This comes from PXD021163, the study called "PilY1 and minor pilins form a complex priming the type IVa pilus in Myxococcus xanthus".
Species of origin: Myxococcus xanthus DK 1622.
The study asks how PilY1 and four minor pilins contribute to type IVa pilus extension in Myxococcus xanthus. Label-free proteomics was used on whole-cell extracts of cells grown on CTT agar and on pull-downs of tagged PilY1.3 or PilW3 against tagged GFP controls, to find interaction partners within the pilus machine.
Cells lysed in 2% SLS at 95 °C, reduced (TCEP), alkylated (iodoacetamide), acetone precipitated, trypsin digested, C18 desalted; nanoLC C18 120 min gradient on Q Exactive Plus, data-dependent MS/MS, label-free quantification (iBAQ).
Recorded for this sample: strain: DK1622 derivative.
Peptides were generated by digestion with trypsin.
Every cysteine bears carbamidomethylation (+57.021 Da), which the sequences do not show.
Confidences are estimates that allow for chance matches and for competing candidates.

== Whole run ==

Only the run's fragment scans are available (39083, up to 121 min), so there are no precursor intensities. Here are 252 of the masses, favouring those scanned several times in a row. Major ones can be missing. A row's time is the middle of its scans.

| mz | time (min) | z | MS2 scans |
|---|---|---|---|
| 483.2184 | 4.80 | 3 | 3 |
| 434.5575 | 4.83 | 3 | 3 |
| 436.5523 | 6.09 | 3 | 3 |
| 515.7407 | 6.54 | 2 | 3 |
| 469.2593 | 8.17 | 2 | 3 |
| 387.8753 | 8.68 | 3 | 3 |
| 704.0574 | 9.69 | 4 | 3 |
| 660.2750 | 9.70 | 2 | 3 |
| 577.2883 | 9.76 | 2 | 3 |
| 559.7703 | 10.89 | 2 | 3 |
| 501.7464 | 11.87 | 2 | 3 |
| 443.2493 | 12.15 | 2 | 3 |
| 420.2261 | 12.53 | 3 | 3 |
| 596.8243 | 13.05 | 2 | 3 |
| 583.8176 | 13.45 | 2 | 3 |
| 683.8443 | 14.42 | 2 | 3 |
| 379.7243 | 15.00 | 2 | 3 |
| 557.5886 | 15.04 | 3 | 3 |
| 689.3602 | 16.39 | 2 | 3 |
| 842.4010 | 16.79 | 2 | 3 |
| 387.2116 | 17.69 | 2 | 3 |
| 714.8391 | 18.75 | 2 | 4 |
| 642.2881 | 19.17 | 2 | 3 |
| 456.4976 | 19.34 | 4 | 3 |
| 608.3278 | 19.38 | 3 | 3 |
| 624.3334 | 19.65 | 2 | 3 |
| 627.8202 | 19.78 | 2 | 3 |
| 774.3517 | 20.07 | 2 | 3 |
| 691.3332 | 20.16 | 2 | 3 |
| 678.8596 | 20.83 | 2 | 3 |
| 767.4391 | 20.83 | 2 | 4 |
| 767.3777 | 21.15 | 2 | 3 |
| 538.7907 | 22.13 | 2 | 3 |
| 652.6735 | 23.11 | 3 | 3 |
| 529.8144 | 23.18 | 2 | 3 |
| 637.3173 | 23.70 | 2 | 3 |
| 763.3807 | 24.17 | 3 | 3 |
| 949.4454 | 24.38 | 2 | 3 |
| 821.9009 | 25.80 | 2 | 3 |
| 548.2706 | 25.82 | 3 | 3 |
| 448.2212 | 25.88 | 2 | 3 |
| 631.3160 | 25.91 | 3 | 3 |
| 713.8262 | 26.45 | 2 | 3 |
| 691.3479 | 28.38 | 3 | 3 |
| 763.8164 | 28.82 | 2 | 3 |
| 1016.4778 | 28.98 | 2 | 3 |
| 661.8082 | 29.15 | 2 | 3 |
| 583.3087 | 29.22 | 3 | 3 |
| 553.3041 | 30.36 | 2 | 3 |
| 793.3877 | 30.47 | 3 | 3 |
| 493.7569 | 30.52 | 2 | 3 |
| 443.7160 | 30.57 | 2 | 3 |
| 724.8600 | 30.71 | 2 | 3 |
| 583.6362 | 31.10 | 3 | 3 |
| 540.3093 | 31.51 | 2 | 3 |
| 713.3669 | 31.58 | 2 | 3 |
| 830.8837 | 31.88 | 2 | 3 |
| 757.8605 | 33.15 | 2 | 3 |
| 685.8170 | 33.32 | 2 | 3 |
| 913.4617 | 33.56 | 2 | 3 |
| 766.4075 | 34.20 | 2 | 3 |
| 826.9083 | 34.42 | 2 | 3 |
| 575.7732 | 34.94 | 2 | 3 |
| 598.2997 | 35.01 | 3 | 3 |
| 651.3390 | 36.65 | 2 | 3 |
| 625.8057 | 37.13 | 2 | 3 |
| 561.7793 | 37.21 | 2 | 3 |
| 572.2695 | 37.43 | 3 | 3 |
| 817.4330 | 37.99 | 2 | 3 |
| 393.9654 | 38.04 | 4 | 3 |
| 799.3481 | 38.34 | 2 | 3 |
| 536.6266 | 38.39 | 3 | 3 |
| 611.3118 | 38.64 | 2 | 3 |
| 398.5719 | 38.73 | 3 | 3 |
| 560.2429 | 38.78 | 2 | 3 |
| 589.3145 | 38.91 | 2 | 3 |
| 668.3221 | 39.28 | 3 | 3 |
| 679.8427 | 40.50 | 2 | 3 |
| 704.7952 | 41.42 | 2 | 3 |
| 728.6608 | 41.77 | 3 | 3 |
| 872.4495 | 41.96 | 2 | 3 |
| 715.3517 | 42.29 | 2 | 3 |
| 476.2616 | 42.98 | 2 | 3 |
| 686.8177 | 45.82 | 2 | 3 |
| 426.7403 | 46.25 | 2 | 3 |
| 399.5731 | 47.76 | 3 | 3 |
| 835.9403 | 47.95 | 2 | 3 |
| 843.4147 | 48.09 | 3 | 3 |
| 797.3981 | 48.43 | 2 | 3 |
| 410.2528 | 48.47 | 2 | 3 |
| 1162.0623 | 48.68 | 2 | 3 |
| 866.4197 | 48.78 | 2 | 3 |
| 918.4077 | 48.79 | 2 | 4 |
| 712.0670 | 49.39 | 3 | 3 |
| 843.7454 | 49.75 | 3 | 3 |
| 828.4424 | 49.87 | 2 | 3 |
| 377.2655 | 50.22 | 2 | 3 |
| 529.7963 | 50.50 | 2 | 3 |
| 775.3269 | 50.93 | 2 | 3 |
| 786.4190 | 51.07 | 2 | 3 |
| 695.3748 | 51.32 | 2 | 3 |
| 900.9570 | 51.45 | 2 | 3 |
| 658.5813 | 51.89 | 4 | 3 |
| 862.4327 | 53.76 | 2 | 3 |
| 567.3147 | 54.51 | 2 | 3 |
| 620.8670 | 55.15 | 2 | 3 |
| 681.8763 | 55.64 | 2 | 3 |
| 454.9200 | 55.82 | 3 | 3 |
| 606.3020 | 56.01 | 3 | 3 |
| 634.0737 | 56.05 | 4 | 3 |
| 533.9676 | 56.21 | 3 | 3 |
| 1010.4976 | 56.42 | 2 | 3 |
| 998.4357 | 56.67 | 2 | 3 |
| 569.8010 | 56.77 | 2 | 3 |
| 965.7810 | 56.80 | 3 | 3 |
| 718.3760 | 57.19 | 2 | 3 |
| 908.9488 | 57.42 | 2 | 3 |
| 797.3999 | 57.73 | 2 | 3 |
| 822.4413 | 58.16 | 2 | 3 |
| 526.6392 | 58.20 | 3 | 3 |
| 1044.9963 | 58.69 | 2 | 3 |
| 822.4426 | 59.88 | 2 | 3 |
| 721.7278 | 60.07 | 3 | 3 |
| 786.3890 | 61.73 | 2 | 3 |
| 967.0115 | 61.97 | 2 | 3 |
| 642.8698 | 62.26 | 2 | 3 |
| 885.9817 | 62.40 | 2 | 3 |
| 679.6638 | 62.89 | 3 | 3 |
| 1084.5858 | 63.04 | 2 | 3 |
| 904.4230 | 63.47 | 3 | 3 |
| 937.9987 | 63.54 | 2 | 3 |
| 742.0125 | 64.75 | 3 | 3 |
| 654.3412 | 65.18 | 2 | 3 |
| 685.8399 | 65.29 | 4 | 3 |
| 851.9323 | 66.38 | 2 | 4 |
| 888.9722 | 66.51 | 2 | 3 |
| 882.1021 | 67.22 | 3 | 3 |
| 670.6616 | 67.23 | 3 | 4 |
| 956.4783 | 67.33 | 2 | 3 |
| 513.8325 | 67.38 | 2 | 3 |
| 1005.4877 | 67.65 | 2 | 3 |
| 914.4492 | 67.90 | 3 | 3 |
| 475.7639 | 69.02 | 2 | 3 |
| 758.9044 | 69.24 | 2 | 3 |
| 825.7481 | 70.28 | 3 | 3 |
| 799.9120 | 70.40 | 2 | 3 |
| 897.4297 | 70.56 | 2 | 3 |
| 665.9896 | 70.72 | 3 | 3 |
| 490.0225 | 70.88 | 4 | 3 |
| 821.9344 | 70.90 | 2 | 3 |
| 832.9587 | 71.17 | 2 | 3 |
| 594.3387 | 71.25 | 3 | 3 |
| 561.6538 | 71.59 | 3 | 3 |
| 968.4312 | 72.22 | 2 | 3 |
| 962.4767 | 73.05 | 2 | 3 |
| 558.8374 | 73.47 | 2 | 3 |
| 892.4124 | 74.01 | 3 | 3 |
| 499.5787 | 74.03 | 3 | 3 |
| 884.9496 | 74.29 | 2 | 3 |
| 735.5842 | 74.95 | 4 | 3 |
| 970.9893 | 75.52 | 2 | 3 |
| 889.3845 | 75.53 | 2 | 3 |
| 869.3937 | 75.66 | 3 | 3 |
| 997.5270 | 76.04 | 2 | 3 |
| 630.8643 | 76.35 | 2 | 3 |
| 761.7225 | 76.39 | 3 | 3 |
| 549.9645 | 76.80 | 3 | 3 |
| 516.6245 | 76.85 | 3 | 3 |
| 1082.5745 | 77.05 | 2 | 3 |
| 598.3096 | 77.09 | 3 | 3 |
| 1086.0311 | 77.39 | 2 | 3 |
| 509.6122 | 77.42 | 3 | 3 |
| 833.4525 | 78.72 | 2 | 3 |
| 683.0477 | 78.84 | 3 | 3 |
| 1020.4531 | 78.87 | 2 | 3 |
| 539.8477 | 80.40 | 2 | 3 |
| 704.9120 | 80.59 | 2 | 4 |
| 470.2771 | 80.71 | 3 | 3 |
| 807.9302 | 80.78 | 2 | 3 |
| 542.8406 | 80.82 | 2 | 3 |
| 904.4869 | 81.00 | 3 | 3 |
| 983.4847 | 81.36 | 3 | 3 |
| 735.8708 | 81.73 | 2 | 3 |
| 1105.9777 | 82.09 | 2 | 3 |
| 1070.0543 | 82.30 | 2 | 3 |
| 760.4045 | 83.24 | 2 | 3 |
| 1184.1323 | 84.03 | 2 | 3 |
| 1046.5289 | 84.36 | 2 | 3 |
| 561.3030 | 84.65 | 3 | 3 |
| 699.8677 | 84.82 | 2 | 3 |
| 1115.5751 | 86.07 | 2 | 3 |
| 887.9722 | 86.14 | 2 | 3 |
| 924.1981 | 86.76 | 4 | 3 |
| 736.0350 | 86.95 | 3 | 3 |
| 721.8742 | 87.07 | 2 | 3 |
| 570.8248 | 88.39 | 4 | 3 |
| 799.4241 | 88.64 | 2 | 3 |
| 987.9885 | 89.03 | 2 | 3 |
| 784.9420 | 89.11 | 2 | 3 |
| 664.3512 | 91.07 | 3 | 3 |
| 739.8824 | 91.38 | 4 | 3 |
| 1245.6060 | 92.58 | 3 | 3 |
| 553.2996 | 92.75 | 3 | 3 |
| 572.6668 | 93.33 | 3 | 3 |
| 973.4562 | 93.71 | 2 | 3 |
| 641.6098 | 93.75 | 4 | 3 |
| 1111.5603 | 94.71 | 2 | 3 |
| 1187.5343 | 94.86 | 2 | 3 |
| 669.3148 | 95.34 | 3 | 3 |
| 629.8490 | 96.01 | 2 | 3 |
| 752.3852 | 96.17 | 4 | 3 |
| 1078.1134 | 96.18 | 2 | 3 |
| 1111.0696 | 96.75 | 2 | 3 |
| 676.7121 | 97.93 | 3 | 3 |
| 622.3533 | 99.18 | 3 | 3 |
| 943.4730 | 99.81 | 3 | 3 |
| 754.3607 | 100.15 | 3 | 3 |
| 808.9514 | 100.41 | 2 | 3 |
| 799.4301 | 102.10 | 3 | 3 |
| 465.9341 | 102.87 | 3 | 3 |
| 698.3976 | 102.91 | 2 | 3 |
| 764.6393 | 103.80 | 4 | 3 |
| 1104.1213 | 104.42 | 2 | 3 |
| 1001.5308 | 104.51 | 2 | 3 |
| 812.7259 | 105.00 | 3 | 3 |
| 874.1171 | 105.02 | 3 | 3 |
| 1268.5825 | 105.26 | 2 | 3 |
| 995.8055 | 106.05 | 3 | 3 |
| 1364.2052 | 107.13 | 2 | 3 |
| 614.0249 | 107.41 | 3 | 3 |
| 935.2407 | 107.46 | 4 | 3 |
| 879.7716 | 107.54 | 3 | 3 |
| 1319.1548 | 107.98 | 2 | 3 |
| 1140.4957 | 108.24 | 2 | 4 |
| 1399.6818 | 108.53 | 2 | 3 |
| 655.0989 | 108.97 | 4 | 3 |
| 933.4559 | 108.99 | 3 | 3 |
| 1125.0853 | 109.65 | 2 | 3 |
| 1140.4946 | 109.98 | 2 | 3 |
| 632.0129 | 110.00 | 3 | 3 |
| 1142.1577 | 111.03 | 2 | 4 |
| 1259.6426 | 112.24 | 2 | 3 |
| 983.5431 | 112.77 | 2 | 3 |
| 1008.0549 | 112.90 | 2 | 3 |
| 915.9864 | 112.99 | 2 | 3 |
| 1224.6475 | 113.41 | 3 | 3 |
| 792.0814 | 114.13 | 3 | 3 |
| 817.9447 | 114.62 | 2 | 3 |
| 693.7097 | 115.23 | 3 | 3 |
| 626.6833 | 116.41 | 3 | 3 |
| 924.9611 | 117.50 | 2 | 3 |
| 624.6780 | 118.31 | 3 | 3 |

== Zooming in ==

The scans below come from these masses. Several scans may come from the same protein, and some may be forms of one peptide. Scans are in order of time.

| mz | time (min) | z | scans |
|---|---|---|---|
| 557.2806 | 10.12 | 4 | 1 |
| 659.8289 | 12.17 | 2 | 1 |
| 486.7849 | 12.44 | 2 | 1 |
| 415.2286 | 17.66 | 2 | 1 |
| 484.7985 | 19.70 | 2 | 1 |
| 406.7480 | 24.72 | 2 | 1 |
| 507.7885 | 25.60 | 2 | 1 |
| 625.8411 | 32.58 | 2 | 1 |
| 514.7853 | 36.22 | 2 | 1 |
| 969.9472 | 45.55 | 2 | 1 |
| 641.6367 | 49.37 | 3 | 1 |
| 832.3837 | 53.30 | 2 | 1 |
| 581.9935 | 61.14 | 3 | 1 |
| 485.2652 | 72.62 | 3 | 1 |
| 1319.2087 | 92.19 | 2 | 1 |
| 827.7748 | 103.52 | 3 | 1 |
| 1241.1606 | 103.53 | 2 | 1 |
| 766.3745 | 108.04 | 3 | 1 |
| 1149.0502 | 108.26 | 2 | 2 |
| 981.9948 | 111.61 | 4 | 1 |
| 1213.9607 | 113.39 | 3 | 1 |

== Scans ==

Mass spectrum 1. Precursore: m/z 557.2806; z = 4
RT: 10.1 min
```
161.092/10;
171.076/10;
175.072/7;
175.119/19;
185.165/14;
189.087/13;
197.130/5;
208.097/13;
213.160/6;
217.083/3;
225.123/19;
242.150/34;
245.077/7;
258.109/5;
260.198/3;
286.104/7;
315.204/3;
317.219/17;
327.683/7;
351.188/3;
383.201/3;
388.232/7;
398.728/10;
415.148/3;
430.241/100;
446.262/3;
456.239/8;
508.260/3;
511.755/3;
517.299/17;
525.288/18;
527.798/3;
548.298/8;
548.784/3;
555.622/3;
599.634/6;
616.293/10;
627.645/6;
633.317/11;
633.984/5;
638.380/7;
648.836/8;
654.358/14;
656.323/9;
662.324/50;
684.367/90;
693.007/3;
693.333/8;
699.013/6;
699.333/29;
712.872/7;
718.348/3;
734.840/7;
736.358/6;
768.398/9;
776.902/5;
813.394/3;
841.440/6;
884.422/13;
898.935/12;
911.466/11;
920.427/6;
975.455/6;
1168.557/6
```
Assignment: LQSTDEQKKEQEQHAEGLK (99%)
Source protein: Chaperone protein HtpG (htpG, Q1CZI7)
Fragment annotation: 260.20 (y2+ +LK) | 317.22 (y3+ +G) | 446.26 (y4+ +E) | 517.30 (y5+ +A) | 654.36 (y6+ +H) | 327.68 (y6++) | 911.47 (y8+ +EQ) | 456.24 (y8++) | 1168.56 (y10+ +EQ) | 648.84 (y11++ +K) | 712.87 (y12++ +K) | 776.90 (y13++ +Q) | 841.44 (y14++ +E) | 898.94 (y15++ +D) | 599.63 (y15+++) | 633.32 (y16+++ +T) | 662.32 (y17+++ +S) | 242.15 (b2+ +LQ) | 383.20 (y7-NH3++) | 511.76 (y9-NH3++) | 768.40 (y13-NH3++) | 225.12 (b2-NH3+) | 975.46 (b17-NH3++) | 258.11 (int AEG)

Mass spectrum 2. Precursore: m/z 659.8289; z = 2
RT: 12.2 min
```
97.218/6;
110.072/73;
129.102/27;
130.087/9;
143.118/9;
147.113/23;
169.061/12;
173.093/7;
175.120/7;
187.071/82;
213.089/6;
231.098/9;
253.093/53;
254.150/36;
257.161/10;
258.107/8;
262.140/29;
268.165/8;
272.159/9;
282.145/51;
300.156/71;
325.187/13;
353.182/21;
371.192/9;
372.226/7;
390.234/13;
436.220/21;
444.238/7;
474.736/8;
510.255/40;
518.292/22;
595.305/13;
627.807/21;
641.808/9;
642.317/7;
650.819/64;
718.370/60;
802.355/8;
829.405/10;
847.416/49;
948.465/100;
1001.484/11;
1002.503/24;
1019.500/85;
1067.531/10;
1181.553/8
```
Assignment: EGLATEAEQKDK (99%)
Source protein: Chaperone protein HtpG (htpG, Q1CZI7)
Fragment annotation: 147.11 (y1+ +K) | 262.14 (y2+ +D) | 390.23 (y3+ +K) | 518.29 (y4+ +Q) | 718.37 (y6+ +AE) | 847.42 (y7+ +E) | 948.47 (y8+ +T) | 474.74 (y8++) | 1019.50 (y9+ +A) | 510.26 (y9++) | 595.31 (y11++ +GL) | 187.07 (b2+ +EG) | 300.16 (b3+ +L) | 371.19 (b4+ +A) | 129.10 (y1-H2O+) | 130.09 (y1-NH3+) | 372.23 (y3-H2O+) | 829.41 (y7-H2O+) | 1001.48 (y9-H2O+) | 169.06 (b2-H2O+) | 282.15 (b3-H2O+) | 353.18 (b4-H2O+) | 272.16 (a3+) | 650.82 (prec-H2O++) | 173.09 (int AT) | 213.09 (int TE-H2O) | 231.10 (int TE) | 257.16 (int QK) | 258.11 (int EQ)

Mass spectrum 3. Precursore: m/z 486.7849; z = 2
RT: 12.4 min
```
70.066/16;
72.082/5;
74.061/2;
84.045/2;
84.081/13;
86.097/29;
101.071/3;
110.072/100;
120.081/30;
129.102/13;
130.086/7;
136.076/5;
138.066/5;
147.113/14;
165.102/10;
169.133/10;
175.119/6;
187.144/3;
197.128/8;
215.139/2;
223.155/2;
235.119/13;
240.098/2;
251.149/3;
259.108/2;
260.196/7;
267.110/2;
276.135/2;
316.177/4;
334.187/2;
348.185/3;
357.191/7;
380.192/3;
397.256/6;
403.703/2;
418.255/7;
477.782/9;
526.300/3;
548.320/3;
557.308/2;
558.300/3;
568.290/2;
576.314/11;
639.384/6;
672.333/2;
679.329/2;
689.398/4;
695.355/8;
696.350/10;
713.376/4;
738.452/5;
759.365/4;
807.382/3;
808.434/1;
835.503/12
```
Assignment: HPVIEHLK (99%)
Source protein: Chaperone protein HtpG (htpG, Q1CZI7)
Fragment annotation: 147.11 (y1+ +K) | 260.20 (y2+ +L) | 397.26 (y3+ +H) | 526.30 (y4+ +E) | 639.38 (y5+ +I) | 738.45 (y6+ +V) | 835.50 (y7+ +P) | 418.26 (y7++) | 235.12 (b2+ +HP) | 334.19 (b3+ +V) | 576.31 (b5+ +IE) | 713.38 (b6+ +H) | 357.19 (b6++) | 129.10 (y1-H2O+) | 130.09 (y1-NH3+) | 316.18 (b3-H2O+) | 558.30 (b5-H2O+) | 348.19 (b6-H2O++) | 548.32 (a5+) | 477.78 (prec-H2O++) | 169.13 (int PV-CO) | 197.13 (int PV) | 223.16 (int HL-CO) | 251.15 (int HL) | 267.11 (int EH) | 380.19 (int IEH) | 689.40 (int PVIEHL) | 70.07 (imm P) | 72.08 (imm V) | 84.05 (imm E-H2O) | 84.08 (imm K-NH3) | 86.10 (imm L/I) | 110.07 (imm H)

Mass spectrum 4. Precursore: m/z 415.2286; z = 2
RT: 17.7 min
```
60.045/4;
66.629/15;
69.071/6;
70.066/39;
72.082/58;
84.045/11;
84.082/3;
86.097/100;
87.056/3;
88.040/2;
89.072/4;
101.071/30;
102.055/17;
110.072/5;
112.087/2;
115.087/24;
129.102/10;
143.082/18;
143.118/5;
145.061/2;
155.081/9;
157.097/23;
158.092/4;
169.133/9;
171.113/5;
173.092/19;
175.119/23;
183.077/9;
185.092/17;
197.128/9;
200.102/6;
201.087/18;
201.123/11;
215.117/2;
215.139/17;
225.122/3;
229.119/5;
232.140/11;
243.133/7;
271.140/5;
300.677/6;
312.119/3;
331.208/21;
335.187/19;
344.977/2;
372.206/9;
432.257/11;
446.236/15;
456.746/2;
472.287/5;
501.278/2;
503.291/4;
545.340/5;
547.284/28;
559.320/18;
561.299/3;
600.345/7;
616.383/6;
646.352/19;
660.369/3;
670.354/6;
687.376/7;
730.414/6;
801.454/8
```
Assignment: AAQLDVGR (99%)
Source protein: Uncharacterized protein (MXAN_2087, Q1DAK7)
Fragment annotation: 175.12 (y1+ +R) | 232.14 (y2+ +G) | 331.21 (y3+ +V) | 446.24 (y4+ +D) | 559.32 (y5+ +L) | 687.38 (y6+ +Q) | 143.08 (b2+ +AA) | 271.14 (b3+ +Q) | 158.09 (y1-NH3+) | 215.12 (y2-NH3+) | 670.35 (y6-NH3+) | 335.19 (y6-H2O++) | 115.09 (a2+) | 129.10 (int VG-CO) | 157.10 (int VG) | 200.10 (int AQ) | 201.12 (int LD-CO) | 229.12 (int LD) | 72.08 (imm V) | 84.05 (imm Q-NH3) | 86.10 (imm L/I) | 88.04 (imm D) | 101.07 (imm Q) | 112.09 (imm R-NH3)

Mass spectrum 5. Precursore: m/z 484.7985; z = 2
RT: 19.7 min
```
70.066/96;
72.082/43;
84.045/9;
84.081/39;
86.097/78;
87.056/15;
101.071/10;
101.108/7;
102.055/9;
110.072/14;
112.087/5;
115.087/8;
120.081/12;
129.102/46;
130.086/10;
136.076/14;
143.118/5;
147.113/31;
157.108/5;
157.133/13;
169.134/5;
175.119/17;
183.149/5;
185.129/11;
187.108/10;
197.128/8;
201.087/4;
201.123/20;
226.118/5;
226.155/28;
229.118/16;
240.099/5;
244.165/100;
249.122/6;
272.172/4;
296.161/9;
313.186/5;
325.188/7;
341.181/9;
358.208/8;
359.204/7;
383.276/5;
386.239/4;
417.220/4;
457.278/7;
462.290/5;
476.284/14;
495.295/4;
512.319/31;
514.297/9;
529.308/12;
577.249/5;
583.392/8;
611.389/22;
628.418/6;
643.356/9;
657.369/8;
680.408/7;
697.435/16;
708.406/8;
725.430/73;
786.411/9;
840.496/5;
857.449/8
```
Assignment: RILEVNPK (99%)
Source protein: Chaperone protein HtpG (htpG, Q1CZI7)
Fragment annotation: 147.11 (y1+ +K) | 244.17 (y2+ +P) | 358.21 (y3+ +N) | 457.28 (y4+ +V) | 383.28 (b3+ +RIL) | 512.32 (b4+ +E) | 611.39 (b5+ +V) | 725.43 (b6+ +N) | 129.10 (y1-H2O+) | 130.09 (y1-NH3+) | 226.16 (y2-H2O+) | 341.18 (y3-NH3+) | 495.30 (b4-NH3+) | 708.41 (b6-NH3+) | 583.39 (a5+) | 697.44 (a6+) | 476.28 (prec-NH3++) | 201.12 (int EV-CO) | 229.12 (int EV) | 70.07 (imm P) | 72.08 (imm V) | 84.05 (imm E-H2O) | 84.08 (imm K-NH3) | 86.10 (imm L/I) | 87.06 (imm N) | 101.11 (imm K) | 102.06 (imm E) | 112.09 (imm R-NH3)
Further peaks fit a co-eluting peptide: IAEQGLSPR/2 at m/z 485.77, with 175.12 (y1+) | 185.13 (b2+) | 272.17 (y2+) | 359.20 (y3+) | 529.31 (y5+) | 657.37 (y6+) | 786.41 (y7+) | 857.45 (y8+)

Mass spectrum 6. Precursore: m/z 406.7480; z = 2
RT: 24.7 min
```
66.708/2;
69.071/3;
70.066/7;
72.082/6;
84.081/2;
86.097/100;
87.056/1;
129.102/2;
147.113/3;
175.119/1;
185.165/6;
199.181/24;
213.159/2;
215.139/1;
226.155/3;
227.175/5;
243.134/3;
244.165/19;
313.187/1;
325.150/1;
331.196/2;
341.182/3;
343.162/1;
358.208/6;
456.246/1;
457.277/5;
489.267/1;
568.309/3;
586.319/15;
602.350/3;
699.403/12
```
Against scan 5, the neutral mass is about 156.10 Da lighter. Recurring here: that scan's y1+, y2+, y3+ and y4+. Shifted by that mass: scan 5's b3+ to 227.18 (b2+ here).
Assignment: ILEVNPK (99%)
Source protein: Chaperone protein HtpG (htpG, Q1CZI7)
Fragment annotation: 147.11 (y1+ +K) | 244.17 (y2+ +P) | 358.21 (y3+ +N) | 457.28 (y4+ +V) | 586.32 (y5+ +E) | 699.40 (y6+ +L) | 227.18 (b2+ +IL) | 129.10 (y1-H2O+) | 226.16 (y2-H2O+) | 341.18 (y3-NH3+) | 568.31 (y5-H2O+) | 199.18 (a2+) | 215.14 (int LE-CO) | 243.13 (int LE) | 325.15 (int EVN-H2O) | 343.16 (int EVN) | 456.25 (int LEVN) | 70.07 (imm P) | 72.08 (imm V) | 84.08 (imm K-NH3) | 86.10 (imm L/I) | 87.06 (imm N)

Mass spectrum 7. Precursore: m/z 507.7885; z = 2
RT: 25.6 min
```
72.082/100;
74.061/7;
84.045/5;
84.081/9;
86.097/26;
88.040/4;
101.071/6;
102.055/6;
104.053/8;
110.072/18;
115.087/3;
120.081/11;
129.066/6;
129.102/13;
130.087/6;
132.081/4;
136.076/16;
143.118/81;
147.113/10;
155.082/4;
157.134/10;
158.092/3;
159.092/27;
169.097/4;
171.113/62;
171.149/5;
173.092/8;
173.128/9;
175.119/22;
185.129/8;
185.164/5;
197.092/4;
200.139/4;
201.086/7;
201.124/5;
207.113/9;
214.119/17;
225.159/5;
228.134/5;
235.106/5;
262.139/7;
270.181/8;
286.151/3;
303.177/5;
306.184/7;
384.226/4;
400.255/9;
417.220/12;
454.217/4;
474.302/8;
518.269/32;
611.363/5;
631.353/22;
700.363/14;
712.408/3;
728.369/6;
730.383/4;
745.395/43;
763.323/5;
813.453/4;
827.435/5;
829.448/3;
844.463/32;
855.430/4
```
Assignment: AVVNLTNQR (99%)
Source protein: Uncharacterized protein (MXAN_2087, Q1DAK7)
Fragment annotation: 175.12 (y1+ +R) | 303.18 (y2+ +Q) | 417.22 (y3+ +N) | 518.27 (y4+ +T) | 631.35 (y5+ +L) | 745.40 (y6+ +N) | 844.46 (y7+ +V) | 171.11 (b2+ +AV) | 270.18 (b3+ +V) | 384.23 (b4+ +N) | 158.09 (y1-NH3+) | 286.15 (y2-NH3+) | 728.37 (y6-NH3+) | 827.44 (y7-NH3+) | 143.12 (a2+) | 200.14 (int NL-CO) | 214.12 (int VN) | 228.13 (int NL) | 72.08 (imm V) | 74.06 (imm T) | 84.05 (imm Q-NH3) | 86.10 (imm L/I) | 101.07 (imm Q)

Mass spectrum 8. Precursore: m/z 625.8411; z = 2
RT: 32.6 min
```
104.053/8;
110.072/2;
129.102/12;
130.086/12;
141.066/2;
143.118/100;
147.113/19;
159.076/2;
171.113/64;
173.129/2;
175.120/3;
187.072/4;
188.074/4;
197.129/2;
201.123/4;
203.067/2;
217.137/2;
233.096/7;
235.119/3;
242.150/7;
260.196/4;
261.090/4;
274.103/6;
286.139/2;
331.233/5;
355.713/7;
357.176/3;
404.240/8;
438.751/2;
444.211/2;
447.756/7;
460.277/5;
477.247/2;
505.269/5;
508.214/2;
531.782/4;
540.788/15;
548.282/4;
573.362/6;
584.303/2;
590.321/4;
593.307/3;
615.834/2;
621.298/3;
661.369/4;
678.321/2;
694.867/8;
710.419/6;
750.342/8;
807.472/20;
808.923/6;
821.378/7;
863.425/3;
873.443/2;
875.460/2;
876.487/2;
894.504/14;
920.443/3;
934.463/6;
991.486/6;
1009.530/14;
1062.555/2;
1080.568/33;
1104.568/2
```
Assignment: AVADSPHLEALK (99%)
Source protein: Chaperone protein HtpG (htpG, Q1CZI7)
Fragment annotation: 147.11 (y1+ +K) | 260.20 (y2+ +L) | 331.23 (y3+ +A) | 460.28 (y4+ +E) | 573.36 (y5+ +L) | 710.42 (y6+ +H) | 355.71 (y6++) | 807.47 (y7+ +P) | 404.24 (y7++) | 894.50 (y8+ +S) | 447.76 (y8++) | 1009.53 (y9+ +D) | 505.27 (y9++) | 1080.57 (y10+ +A) | 540.79 (y10++) | 590.32 (y11++ +V) | 171.11 (b2+ +AV) | 242.15 (b3+ +A) | 357.18 (b4+ +D) | 444.21 (b5+ +S) | 678.32 (b7+ +PH) | 920.44 (b9+ +LE) | 991.49 (b10+ +A) | 1104.57 (b11+ +L) | 129.10 (y1-H2O+) | 130.09 (y1-NH3+) | 876.49 (y8-H2O+) | 438.75 (y8-H2O++) | 1062.56 (y10-H2O+) | 531.78 (y10-H2O++) | 143.12 (a2+) | 159.08 (int AD-CO) | 187.07 (int AD) | 203.07 (int DS) | 235.12 (int PH) | 274.10 (int ADS) | 286.14 (int VAD) | 477.25 (int PHLE) | 548.28 (int PHLEA) | 661.37 (int PHLEAL) | 110.07 (imm H)

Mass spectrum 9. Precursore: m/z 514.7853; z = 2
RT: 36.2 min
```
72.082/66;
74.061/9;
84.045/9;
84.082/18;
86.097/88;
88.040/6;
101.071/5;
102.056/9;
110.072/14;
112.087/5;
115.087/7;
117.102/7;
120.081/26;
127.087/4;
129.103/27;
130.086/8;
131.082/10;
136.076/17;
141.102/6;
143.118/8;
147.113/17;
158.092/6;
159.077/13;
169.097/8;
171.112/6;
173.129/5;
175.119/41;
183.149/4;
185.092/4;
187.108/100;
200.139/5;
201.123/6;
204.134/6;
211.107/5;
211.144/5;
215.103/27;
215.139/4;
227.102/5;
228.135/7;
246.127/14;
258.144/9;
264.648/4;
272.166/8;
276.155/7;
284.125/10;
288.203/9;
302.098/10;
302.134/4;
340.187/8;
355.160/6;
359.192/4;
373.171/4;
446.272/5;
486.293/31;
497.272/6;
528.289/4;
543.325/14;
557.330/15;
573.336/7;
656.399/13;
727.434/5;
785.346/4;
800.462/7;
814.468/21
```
Assignment: DVSAVAPLEK (99%)
Source protein: Uncharacterized protein (MXAN_2087, Q1DAK7)
Fragment annotation: 147.11 (y1+ +K) | 276.16 (y2+ +E) | 486.29 (y4+ +PL) | 557.33 (y5+ +A) | 656.40 (y6+ +V) | 727.43 (y7+ +A) | 814.47 (y8+ +S) | 215.10 (b2+ +DV) | 302.13 (b3+ +S) | 373.17 (b4+ +A) | 129.10 (y1-H2O+) | 130.09 (y1-NH3+) | 258.14 (y2-H2O+) | 284.13 (b3-H2O+) | 355.16 (b4-H2O+) | 88.04 (a1+) | 187.11 (a2+) | 131.08 (int SA-CO) | 141.10 (int AP-CO) | 143.12 (int AV-CO) | 159.08 (int SA) | 169.10 (int AP) | 171.11 (int AV) | 183.15 (int PL-CO) | 211.14 (int PL) | 340.19 (int PLE) | 72.08 (imm V) | 84.05 (imm E-H2O) | 84.08 (imm K-NH3) | 86.10 (imm L/I) | 102.06 (imm E)

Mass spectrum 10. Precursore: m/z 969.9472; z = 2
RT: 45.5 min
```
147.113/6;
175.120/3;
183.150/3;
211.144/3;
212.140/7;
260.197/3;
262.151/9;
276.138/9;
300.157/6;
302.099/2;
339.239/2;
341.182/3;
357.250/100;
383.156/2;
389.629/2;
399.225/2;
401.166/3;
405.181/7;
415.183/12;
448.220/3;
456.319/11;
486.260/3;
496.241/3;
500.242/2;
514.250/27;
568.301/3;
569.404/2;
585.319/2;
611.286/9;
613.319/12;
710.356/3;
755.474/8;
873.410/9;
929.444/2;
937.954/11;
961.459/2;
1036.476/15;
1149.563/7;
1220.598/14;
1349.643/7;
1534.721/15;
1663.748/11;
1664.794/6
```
Assignment: M(ox)KEGQEAIYYVYGESR (99%)
Source protein: Chaperone protein HtpG (htpG, Q1CZI7)
Fragment annotation: 175.12 (y1+ +R) | 262.15 (y2+ +S) | 448.22 (y4+ +GE) | 611.29 (y5+ +Y) | 710.36 (y6+ +V) | 873.41 (y7+ +Y) | 1036.48 (y8+ +Y) | 1149.56 (y9+ +I) | 1220.60 (y10+ +A) | 1349.64 (y11+ +E) | 1534.72 (y13+ +GQ) | 1663.75 (y14+ +E) | 276.14 (b2+ +M(ox)K) | 405.18 (b3+ +E) | 212.14 (b2-CH4SO+) | 341.18 (b3-CH4SO+) | 937.95 (prec-CH4SO++)

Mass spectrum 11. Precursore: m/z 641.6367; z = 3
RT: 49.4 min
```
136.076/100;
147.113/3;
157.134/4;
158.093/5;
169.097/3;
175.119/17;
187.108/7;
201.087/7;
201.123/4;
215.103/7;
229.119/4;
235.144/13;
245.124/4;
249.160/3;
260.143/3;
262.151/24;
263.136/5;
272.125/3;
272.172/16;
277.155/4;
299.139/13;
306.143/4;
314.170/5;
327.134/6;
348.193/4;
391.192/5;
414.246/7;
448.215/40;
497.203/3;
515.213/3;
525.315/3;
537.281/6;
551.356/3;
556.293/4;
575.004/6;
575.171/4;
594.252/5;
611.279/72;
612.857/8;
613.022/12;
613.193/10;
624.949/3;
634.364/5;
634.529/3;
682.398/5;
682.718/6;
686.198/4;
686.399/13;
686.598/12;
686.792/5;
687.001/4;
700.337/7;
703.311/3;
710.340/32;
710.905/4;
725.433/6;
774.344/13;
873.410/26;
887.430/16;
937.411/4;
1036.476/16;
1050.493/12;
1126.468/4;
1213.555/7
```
Relative to scan 10, the neutral mass is about 15.99 Da lighter. Shared peaks include scan 10's y1+, y2+, y4+, y5+, y6+, y7+ and y8+. Moved by the same mass: that scan's b2+ to 260.14.
Assignment: MKEGQEAIYYVYGESR (99%)
Source protein: Chaperone protein HtpG (htpG, Q1CZI7)
Fragment annotation: 175.12 (y1+ +R) | 262.15 (y2+ +S) | 391.19 (y3+ +E) | 448.22 (y4+ +G) | 611.28 (y5+ +Y) | 306.14 (y5++) | 710.34 (y6+ +V) | 873.41 (y7+ +Y) | 1036.48 (y8+ +Y) | 260.14 (b2+ +MK) | 703.31 (b6+) | 774.34 (b7+ +A) | 887.43 (b8+ +I) | 1050.49 (b9+ +Y) | 1213.56 (b10+ +Y) | 158.09 (y1-NH3+) | 245.12 (y2-NH3+) | 594.25 (y5-NH3+) | 201.09 (int EA) | 249.16 (int IY-CO) | 277.16 (int IY) | 299.14 (int YY-CO) | 314.17 (int EAI) | 327.13 (int YY) | 348.19 (int AIY) | 136.08 (imm Y)

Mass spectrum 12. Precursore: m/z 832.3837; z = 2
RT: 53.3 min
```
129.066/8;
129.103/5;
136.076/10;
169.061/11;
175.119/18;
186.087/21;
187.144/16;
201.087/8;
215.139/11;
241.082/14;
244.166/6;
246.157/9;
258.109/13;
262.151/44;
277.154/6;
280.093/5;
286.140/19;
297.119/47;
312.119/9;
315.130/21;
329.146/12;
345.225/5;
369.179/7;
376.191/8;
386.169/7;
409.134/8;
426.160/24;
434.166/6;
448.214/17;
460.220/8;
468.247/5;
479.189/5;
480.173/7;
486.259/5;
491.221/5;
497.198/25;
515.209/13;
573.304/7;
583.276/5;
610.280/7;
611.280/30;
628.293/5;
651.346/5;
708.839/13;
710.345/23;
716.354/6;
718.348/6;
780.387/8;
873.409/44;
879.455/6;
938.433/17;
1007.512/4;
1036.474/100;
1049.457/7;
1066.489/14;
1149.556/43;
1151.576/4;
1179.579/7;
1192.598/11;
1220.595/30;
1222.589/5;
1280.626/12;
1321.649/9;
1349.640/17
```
Relative to scan 11, this peptide measures about 259.14 Da lighter. Shared peaks include scan 11's y1+, y2+, y4+, y5+, y6+, y7+ and y8+. Moved by the same mass: that scan's b7+ to 515.21 (b5+ here), b8+ to 628.29 (b6+ here).
Assignment: EGQEAIYYVYGESR (99%)
Source protein: Chaperone protein HtpG (htpG, Q1CZI7)
Fragment annotation: 175.12 (y1+ +R) | 262.15 (y2+ +S) | 448.21 (y4+ +GE) | 611.28 (y5+ +Y) | 710.35 (y6+ +V) | 873.41 (y7+ +Y) | 1036.47 (y8+ +Y) | 1149.56 (y9+ +I) | 1220.60 (y10+ +A) | 1349.64 (y11+ +E) | 315.13 (b3+ +EGQ) | 515.21 (b5+ +EA) | 628.29 (b6+ +I) | 169.06 (b2-H2O+) | 297.12 (b3-H2O+) | 426.16 (b4-H2O+) | 497.20 (b5-H2O+) | 610.28 (b6-H2O+) | 186.09 (int GQ) | 201.09 (int EA) | 258.11 (int QE) | 277.15 (int IY) | 329.15 (int QEA) | 386.17 (int GQEA) | 136.08 (imm Y)
Further peaks fit a co-eluting peptide: TLQEGQQVEFEVTR/2 at m/z 832.42, with 215.14 (b2+) | 651.35 (y5+) | 780.39 (y6+) | 879.46 (y7+) | 1007.51 (y8+) | 1192.60 (y10+)

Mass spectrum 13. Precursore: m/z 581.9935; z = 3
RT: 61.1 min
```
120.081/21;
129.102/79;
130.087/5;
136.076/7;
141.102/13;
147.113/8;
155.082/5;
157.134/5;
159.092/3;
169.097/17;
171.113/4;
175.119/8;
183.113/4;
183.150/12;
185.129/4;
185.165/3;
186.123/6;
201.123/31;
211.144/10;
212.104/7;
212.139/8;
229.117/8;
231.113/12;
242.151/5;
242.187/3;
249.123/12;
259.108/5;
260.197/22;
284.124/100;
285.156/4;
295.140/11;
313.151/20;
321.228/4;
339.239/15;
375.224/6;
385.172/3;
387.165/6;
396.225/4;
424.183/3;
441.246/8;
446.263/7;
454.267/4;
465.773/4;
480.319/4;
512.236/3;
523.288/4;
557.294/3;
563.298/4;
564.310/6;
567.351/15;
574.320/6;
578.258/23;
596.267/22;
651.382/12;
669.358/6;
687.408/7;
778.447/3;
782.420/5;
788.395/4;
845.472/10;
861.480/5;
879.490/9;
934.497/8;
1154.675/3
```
Assignment: EFQGKPLVSALQADLK (99%)
Source protein: Chaperone protein HtpG (htpG, Q1CZI7)
Fragment annotation: 147.11 (y1+ +K) | 260.20 (y2+ +L) | 375.22 (y3+ +D) | 446.26 (y4+ +A) | 574.32 (y5+ +Q) | 687.41 (y6+ +L) | 845.47 (y8+ +SA) | 1154.68 (y11+ +PLV) | 129.10 (y1-H2O+) | 130.09 (y1-NH3+) | 242.19 (y2-H2O+) | 557.29 (y5-NH3+) | 259.11 (b2-H2O+) | 387.17 (b3-H2O+) | 782.42 (b7-H2O+) | 441.25 (b8-H2O++) | 249.12 (a2+) | 120.08 (imm F)

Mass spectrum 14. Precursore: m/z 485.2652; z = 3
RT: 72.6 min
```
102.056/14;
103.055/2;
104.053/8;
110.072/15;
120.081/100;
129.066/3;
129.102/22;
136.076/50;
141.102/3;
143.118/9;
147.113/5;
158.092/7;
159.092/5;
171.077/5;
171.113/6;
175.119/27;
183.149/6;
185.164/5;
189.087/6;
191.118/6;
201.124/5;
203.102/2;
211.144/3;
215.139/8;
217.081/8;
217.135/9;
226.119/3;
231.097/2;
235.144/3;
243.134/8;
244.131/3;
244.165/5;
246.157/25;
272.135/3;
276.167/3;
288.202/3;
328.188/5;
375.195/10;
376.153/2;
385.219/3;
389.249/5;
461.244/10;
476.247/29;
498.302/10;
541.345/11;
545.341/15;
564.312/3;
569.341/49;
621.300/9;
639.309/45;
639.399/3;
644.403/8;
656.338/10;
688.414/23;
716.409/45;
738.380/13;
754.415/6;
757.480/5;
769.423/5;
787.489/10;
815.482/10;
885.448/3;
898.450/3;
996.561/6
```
Assignment: RDLLAFVYTEAR (99%)
Source protein: Uncharacterized protein (MXAN_2087, Q1DAK7)
Fragment annotation: 175.12 (y1+ +R) | 246.16 (y2+ +A) | 375.20 (y3+ +E) | 476.25 (y4+ +T) | 639.31 (y5+ +Y) | 738.38 (y6+ +V) | 885.45 (y7+ +F) | 272.14 (b2+ +RD) | 385.22 (b3+ +L) | 498.30 (b4+ +L) | 569.34 (b5+ +A) | 716.41 (b6+ +F) | 815.48 (b7+ +V) | 158.09 (y1-NH3+) | 621.30 (y5-H2O+) | 276.17 (b5-H2O++) | 541.35 (a5+) | 688.41 (a6+) | 203.10 (int TE-CO) | 231.10 (int TE) | 102.06 (imm E) | 120.08 (imm F) | 136.08 (imm Y)

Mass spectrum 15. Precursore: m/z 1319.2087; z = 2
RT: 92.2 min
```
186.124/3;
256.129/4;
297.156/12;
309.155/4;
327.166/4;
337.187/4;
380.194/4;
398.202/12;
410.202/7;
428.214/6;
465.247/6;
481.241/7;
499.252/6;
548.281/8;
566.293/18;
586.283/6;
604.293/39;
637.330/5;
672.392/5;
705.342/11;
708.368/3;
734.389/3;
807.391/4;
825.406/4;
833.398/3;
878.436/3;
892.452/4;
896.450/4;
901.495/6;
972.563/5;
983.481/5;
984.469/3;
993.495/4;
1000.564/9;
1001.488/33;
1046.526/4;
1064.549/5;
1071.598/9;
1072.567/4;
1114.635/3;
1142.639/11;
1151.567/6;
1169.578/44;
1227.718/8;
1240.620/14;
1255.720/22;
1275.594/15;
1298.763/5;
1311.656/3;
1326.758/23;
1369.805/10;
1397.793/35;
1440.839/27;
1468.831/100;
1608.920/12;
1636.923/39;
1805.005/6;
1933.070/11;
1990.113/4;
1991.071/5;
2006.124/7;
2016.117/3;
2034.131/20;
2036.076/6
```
Assignment: RMTGLLTQVAALAAAPAPAQTPASATAS (90%)
Source protein: Chaperone protein HtpG (htpG, Q1CZI7)
Fragment annotation: 604.29 (y7+) | 705.34 (y8+ +T) | 833.40 (y9+ +Q) | 1001.49 (y11+ +PA) | 1169.58 (y13+ +PA) | 1240.62 (y14+ +A) | 1311.66 (y15+ +A) | 672.39 (b6+) | 901.50 (b8+ +TQ) | 1000.56 (b9+ +V) | 1071.60 (b10+ +A) | 1142.64 (b11+ +A) | 1255.72 (b12+ +L) | 1326.76 (b13+ +A) | 1397.79 (b14+ +A) | 1468.83 (b15+ +A) | 1636.92 (b17+ +PA) | 1805.01 (b19+ +PA) | 1933.07 (b20+ +Q) | 2034.13 (b21+ +T) | 586.28 (y7-H2O+) | 983.48 (y11-H2O+) | 984.47 (y11-NH3+) | 1151.57 (y13-H2O+) | 2016.12 (b21-H2O+) | 972.56 (a9+) | 1114.64 (a11+) | 1227.72 (a12+) | 1298.76 (a13+) | 1369.81 (a14+) | 1440.84 (a15+) | 1608.92 (a17+) | 2006.12 (a21+) | 256.13 (int PAS) | 297.16 (int PAQ) | 309.16 (int QTP-H2O) | 327.17 (int QTP) | 337.19 (int APAP) | 398.20 (int PAQT) | 428.21 (int PASAT) | 465.25 (int PAPAQ) | 499.25 (int PASATA) | 566.29 (int PAPAQT)

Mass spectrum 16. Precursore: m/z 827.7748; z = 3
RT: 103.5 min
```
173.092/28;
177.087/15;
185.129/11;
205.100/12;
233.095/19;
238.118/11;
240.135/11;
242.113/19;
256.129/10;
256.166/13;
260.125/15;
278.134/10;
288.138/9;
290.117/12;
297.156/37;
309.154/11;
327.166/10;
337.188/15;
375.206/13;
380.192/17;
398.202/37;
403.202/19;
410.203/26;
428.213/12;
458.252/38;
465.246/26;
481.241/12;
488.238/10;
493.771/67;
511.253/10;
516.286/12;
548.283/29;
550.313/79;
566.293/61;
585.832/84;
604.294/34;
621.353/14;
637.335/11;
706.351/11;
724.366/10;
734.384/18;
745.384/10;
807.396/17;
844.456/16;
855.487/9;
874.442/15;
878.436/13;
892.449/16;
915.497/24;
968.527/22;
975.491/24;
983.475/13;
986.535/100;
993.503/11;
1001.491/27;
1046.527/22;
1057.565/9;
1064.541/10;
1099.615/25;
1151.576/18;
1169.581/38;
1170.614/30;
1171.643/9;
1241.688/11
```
Relative to scan 15, this peptide measures about 156.10 Da lighter. Recurring here: that scan's y7+, y11+ and y13+. Shifted by that mass: scan 15's b6+ to 516.29 (b5+ here), b8+ to 745.38 (b7+ here), b9+ to 844.46 (b8+ here), b10+ to 915.50 (b9+ here), b11+ to 986.54 (b10+ here).
Assignment: MTGLLTQVAALAAAPAPAQTPASATAS (99%)
Source protein: Chaperone protein HtpG (htpG, Q1CZI7)
Fragment annotation: 177.09 (y2+ +AS) | 278.13 (y3+ +T) | 604.29 (y7+) | 1001.49 (y11+) | 1169.58 (y13+ +PA) | 233.10 (b2+ +MT) | 290.12 (b3+ +G) | 403.20 (b4+ +L) | 516.29 (b5+ +L) | 745.38 (b7+ +TQ) | 844.46 (b8+ +V) | 915.50 (b9+ +A) | 986.54 (b10+ +A) | 1099.62 (b11+ +L) | 1241.69 (b13+ +AA) | 260.13 (y3-H2O+) | 983.48 (y11-H2O+) | 1151.58 (y13-H2O+) | 968.53 (b10-H2O+) | 205.10 (a2+) | 375.21 (a4+) | 238.12 (int PAS-H2O) | 240.14 (int AAP) | 256.13 (int PAS) | 256.17 (int AAL) | 297.16 (int PAQ) | 309.15 (int QTP-H2O) | 327.17 (int QTP) | 337.19 (int APAP) | 398.20 (int PAQT) | 428.21 (int PASAT) | 465.25 (int PAPAQ) | 566.29 (int PAPAQT)

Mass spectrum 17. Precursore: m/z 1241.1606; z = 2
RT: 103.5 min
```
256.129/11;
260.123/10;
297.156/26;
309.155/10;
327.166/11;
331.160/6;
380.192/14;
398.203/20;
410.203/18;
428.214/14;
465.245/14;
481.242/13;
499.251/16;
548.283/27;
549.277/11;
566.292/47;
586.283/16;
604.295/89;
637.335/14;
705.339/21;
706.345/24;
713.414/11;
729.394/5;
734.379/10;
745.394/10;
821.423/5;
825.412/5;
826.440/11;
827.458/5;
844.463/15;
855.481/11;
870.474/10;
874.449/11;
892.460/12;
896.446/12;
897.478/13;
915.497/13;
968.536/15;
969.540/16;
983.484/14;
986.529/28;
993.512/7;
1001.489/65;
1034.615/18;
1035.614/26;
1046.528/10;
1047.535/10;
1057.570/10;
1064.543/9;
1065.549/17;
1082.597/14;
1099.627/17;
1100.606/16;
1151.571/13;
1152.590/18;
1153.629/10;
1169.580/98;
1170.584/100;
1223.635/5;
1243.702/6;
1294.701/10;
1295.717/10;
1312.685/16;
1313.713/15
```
The same neutral mass as scan 16, in a different charge state and at about the same time. Shared peaks include that scan's b7+, b8+, b9+, b10+, b11+, y7+, y11+ and y13+.
Assignment: MTGLLTQVAALAAAPAPAQTPASATAS (90%)
Source protein: Chaperone protein HtpG (htpG, Q1CZI7)
Fragment annotation: 604.30 (y7+) | 705.34 (y8+ +T) | 1001.49 (y11+ +PAQ) | 1169.58 (y13+ +PA) | 745.39 (b7+) | 844.46 (b8+ +V) | 915.50 (b9+ +A) | 986.53 (b10+ +A) | 1099.63 (b11+ +L) | 260.12 (y3-H2O+) | 331.16 (y4-H2O+) | 586.28 (y7-H2O+) | 983.48 (y11-H2O+) | 1151.57 (y13-H2O+) | 826.44 (b8-H2O+) | 897.48 (b9-H2O+) | 968.54 (b10-H2O+) | 1082.60 (b11-NH3+) | 1153.63 (b12-NH3+) | 1294.70 (b14-H2O+) | 1295.72 (b14-NH3+) | 256.13 (int PAS) | 297.16 (int PAQ) | 309.16 (int QTP-H2O) | 327.17 (int QTP) | 398.20 (int PAQT) | 428.21 (int PASAT) | 465.25 (int PAPAQ) | 499.25 (int PASATA) | 566.29 (int PAPAQT) | 969.54 (b10-H2O+ 13C) | 1170.58 (y13+ 13C)

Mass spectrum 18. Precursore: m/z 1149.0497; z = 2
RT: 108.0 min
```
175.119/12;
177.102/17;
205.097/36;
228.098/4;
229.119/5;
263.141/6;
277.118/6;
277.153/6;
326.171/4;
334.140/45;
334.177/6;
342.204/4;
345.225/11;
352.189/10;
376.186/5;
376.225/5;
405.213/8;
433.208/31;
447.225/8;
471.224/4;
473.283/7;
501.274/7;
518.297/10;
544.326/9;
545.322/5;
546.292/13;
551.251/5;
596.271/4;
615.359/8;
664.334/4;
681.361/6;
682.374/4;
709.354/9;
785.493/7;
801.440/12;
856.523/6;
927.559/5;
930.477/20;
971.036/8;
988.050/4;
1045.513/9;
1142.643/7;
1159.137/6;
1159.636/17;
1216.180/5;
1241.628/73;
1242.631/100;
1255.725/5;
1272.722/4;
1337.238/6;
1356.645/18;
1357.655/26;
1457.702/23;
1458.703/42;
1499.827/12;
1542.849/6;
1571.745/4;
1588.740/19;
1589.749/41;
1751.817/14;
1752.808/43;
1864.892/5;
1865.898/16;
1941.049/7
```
Assignment: GFEVLYMTDPVDEWAAQGLR (99%)
Source protein: Chaperone protein HtpG (htpG, Q1CZI7)
Fragment annotation: 175.12 (y1+ +R) | 345.23 (y3+ +GL) | 473.28 (y4+ +Q) | 544.33 (y5+ +A) | 615.36 (y6+ +A) | 801.44 (y7+ +W) | 930.48 (y8+ +E) | 1045.51 (y9+ +D) | 1241.63 (y11+ +PV) | 1356.65 (y12+ +D) | 1457.70 (y13+ +T) | 1588.74 (y14+ +M) | 1751.82 (y15+ +Y) | 1864.89 (y16+ +L) | 205.10 (b2+ +GF) | 334.14 (b3+ +E) | 433.21 (b4+ +V) | 546.29 (b5+ +L) | 709.35 (b6+ +Y) | 177.10 (a2+) | 405.21 (a4+) | 518.30 (a5+) | 681.36 (a6+) | 229.12 (int EV) | 277.12 (int FE) | 277.15 (int LY) | 342.20 (int EVL) | 376.19 (int FEV) | 376.23 (int VLY) | 1242.63 (y11+ 13C) | 1357.66 (y12+ 13C)

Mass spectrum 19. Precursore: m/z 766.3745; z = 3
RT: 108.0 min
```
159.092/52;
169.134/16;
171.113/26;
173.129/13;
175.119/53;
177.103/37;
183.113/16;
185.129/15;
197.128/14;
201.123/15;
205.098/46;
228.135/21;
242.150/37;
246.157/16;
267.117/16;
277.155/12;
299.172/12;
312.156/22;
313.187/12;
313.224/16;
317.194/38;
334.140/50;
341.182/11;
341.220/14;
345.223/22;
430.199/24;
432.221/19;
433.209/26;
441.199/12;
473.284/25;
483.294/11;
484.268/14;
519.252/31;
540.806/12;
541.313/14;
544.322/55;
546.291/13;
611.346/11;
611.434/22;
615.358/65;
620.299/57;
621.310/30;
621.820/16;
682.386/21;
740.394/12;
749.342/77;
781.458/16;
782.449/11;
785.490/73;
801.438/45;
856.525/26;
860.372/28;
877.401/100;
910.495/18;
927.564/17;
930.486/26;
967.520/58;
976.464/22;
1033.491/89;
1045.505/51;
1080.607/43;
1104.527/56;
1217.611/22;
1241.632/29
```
Same neutral mass as scan 18, in a different charge state and at about the same time. The peaks in common include scan 18's y3+, y4+, y5+, y6+, y7+, y8+, y9+ and y11+.
Assignment: GFEVLYMTDPVDEWAAQGLR (90%)
Source protein: Chaperone protein HtpG (htpG, Q1CZI7)
Fragment annotation: 175.12 (y1+ +R) | 345.22 (y3+ +GL) | 473.28 (y4+ +Q) | 544.32 (y5+ +A) | 615.36 (y6+ +A) | 801.44 (y7+ +W) | 930.49 (y8+ +E) | 1045.51 (y9+ +D) | 1241.63 (y11+ +PV) | 621.31 (y11++) | 205.10 (b2+ +GF) | 334.14 (b3+ +E) | 433.21 (b4+ +V) | 546.29 (b5+ +L) | 177.10 (a2+) | 299.17 (int QGL) | 312.16 (int DPV) | 441.20 (int PVDE) | 159.09 (imm W)

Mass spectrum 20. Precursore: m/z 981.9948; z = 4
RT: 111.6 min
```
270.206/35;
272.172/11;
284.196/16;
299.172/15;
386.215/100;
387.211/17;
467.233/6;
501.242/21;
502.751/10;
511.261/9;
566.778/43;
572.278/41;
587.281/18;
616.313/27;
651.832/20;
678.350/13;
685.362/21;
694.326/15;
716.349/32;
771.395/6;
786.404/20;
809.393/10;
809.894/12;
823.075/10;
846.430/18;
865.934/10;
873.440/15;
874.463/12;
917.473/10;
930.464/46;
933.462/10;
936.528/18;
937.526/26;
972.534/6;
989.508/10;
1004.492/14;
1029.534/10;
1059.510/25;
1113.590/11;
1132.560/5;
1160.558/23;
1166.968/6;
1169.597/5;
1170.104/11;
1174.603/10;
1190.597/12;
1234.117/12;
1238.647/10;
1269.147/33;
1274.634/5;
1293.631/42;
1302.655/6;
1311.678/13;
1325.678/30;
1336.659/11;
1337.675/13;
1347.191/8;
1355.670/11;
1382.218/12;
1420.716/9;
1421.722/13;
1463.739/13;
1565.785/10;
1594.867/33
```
Assignment: AVHDRDPAAAQVAEWIELLHDQALLTEGSTIADPNR with an M+2 precursor (90%) or AVHDRDPAAAQVAEWIELLHDQ(deam)ALLTEGSTIADPNR with an M+1 precursor (5%)
Source protein: Chaperone protein HtpG (htpG, Q1CZI7)
Fragment annotation for the first candidate: 386.22 (y3+ +PNR) | 501.24 (y4+ +D) | 572.28 (y5+ +A) | 685.36 (y6+ +I) | 786.40 (y7+ +T) | 873.44 (y8+ +S) | 930.46 (y9+ +G) | 1059.51 (y10+ +E) | 1160.56 (y11+ +T) | 694.33 (b6+) | 933.46 (b9+ +PAA) | 467.23 (b9++) | 1004.49 (b10+ +A) | 502.75 (b10++) | 1132.56 (b11+ +Q) | 566.78 (b11++) | 616.31 (b12++ +V) | 1302.66 (b13+ +A) | 651.83 (b13++) | 716.35 (b14++ +E) | 809.39 (b15++ +W) | 865.93 (b16++ +I) | 1169.60 (b21++) | 1269.15 (b23++ +QA) | 846.43 (b23+++) | 1325.68 (b24++ +L) | 1382.22 (b25++ +L) | 1337.68 (y24-H2O++) | 299.17 (int AQV) | 809.89 (b15++ 13C) | 1170.10 (b21++ 13C)

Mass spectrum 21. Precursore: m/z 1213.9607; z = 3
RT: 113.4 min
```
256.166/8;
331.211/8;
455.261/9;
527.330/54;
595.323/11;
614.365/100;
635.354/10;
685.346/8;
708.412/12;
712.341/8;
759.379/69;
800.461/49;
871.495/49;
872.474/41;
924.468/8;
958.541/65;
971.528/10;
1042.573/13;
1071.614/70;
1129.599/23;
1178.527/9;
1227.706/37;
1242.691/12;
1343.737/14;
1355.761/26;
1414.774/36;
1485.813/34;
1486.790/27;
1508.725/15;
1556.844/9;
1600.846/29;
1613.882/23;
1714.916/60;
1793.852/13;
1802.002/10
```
Assignment: no confident match

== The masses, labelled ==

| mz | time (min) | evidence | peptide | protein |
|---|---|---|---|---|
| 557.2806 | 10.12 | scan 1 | LQSTDEQKKEQEQHAEGLK | htpG |
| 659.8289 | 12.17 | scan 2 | EGLATEAEQKDK | htpG |
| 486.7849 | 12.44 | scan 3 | HPVIEHLK | htpG |
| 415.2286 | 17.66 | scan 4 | AAQLDVGR | Uncharacterized protein (Q1DAK7) |
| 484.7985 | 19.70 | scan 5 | RILEVNPK | htpG |
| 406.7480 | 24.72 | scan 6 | ILEVNPK | htpG |
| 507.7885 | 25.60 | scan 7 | AVVNLTNQR | Uncharacterized protein (Q1DAK7) |
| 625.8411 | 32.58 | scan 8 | AVADSPHLEALK | htpG |
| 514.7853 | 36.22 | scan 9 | DVSAVAPLEK | Uncharacterized protein (Q1DAK7) |
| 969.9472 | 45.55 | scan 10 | M(ox)KEGQEAIYYVYGESR | htpG |
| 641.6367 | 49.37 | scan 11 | MKEGQEAIYYVYGESR | htpG |
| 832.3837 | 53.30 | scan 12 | EGQEAIYYVYGESR | htpG |
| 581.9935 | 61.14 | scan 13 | EFQGKPLVSALQADLK | htpG |
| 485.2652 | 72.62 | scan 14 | RDLLAFVYTEAR | Uncharacterized protein (Q1DAK7) |
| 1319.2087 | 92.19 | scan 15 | RMTGLLTQVAALAAAPAPAQTPASATAS | htpG |
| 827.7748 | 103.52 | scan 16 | MTGLLTQVAALAAAPAPAQTPASATAS | htpG |
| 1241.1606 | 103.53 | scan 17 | MTGLLTQVAALAAAPAPAQTPASATAS | htpG |
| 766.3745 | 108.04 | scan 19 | GFEVLYMTDPVDEWAAQGLR | htpG |
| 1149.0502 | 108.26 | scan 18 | GFEVLYMTDPVDEWAAQGLR | htpG |
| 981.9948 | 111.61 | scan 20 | AVHDRDPAAAQVAEWIELLHDQALLTEGSTIADPNR with an M+2 precursor | htpG |
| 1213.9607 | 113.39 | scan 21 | unassigned | - |

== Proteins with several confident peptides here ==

- Scans 1, 2, 3, 5, 6, 8, 10, 11, 12, 13, 15, 16, 17, 18, 19 and 20: 13 peptides of Chaperone protein HtpG (htpG, Q1CZI7). These scans cover residues 392-403, 428-443, 445-456, 459-513, 572-623 and 627-654 of its 654 residues.
- Scans 4, 7, 9 and 14: 4 peptides of Uncharacterized protein (MXAN_2087, Q1DAK7). These scans cover residues 18-25, 81-90, 249-260 and 264-272 of its 358 residues.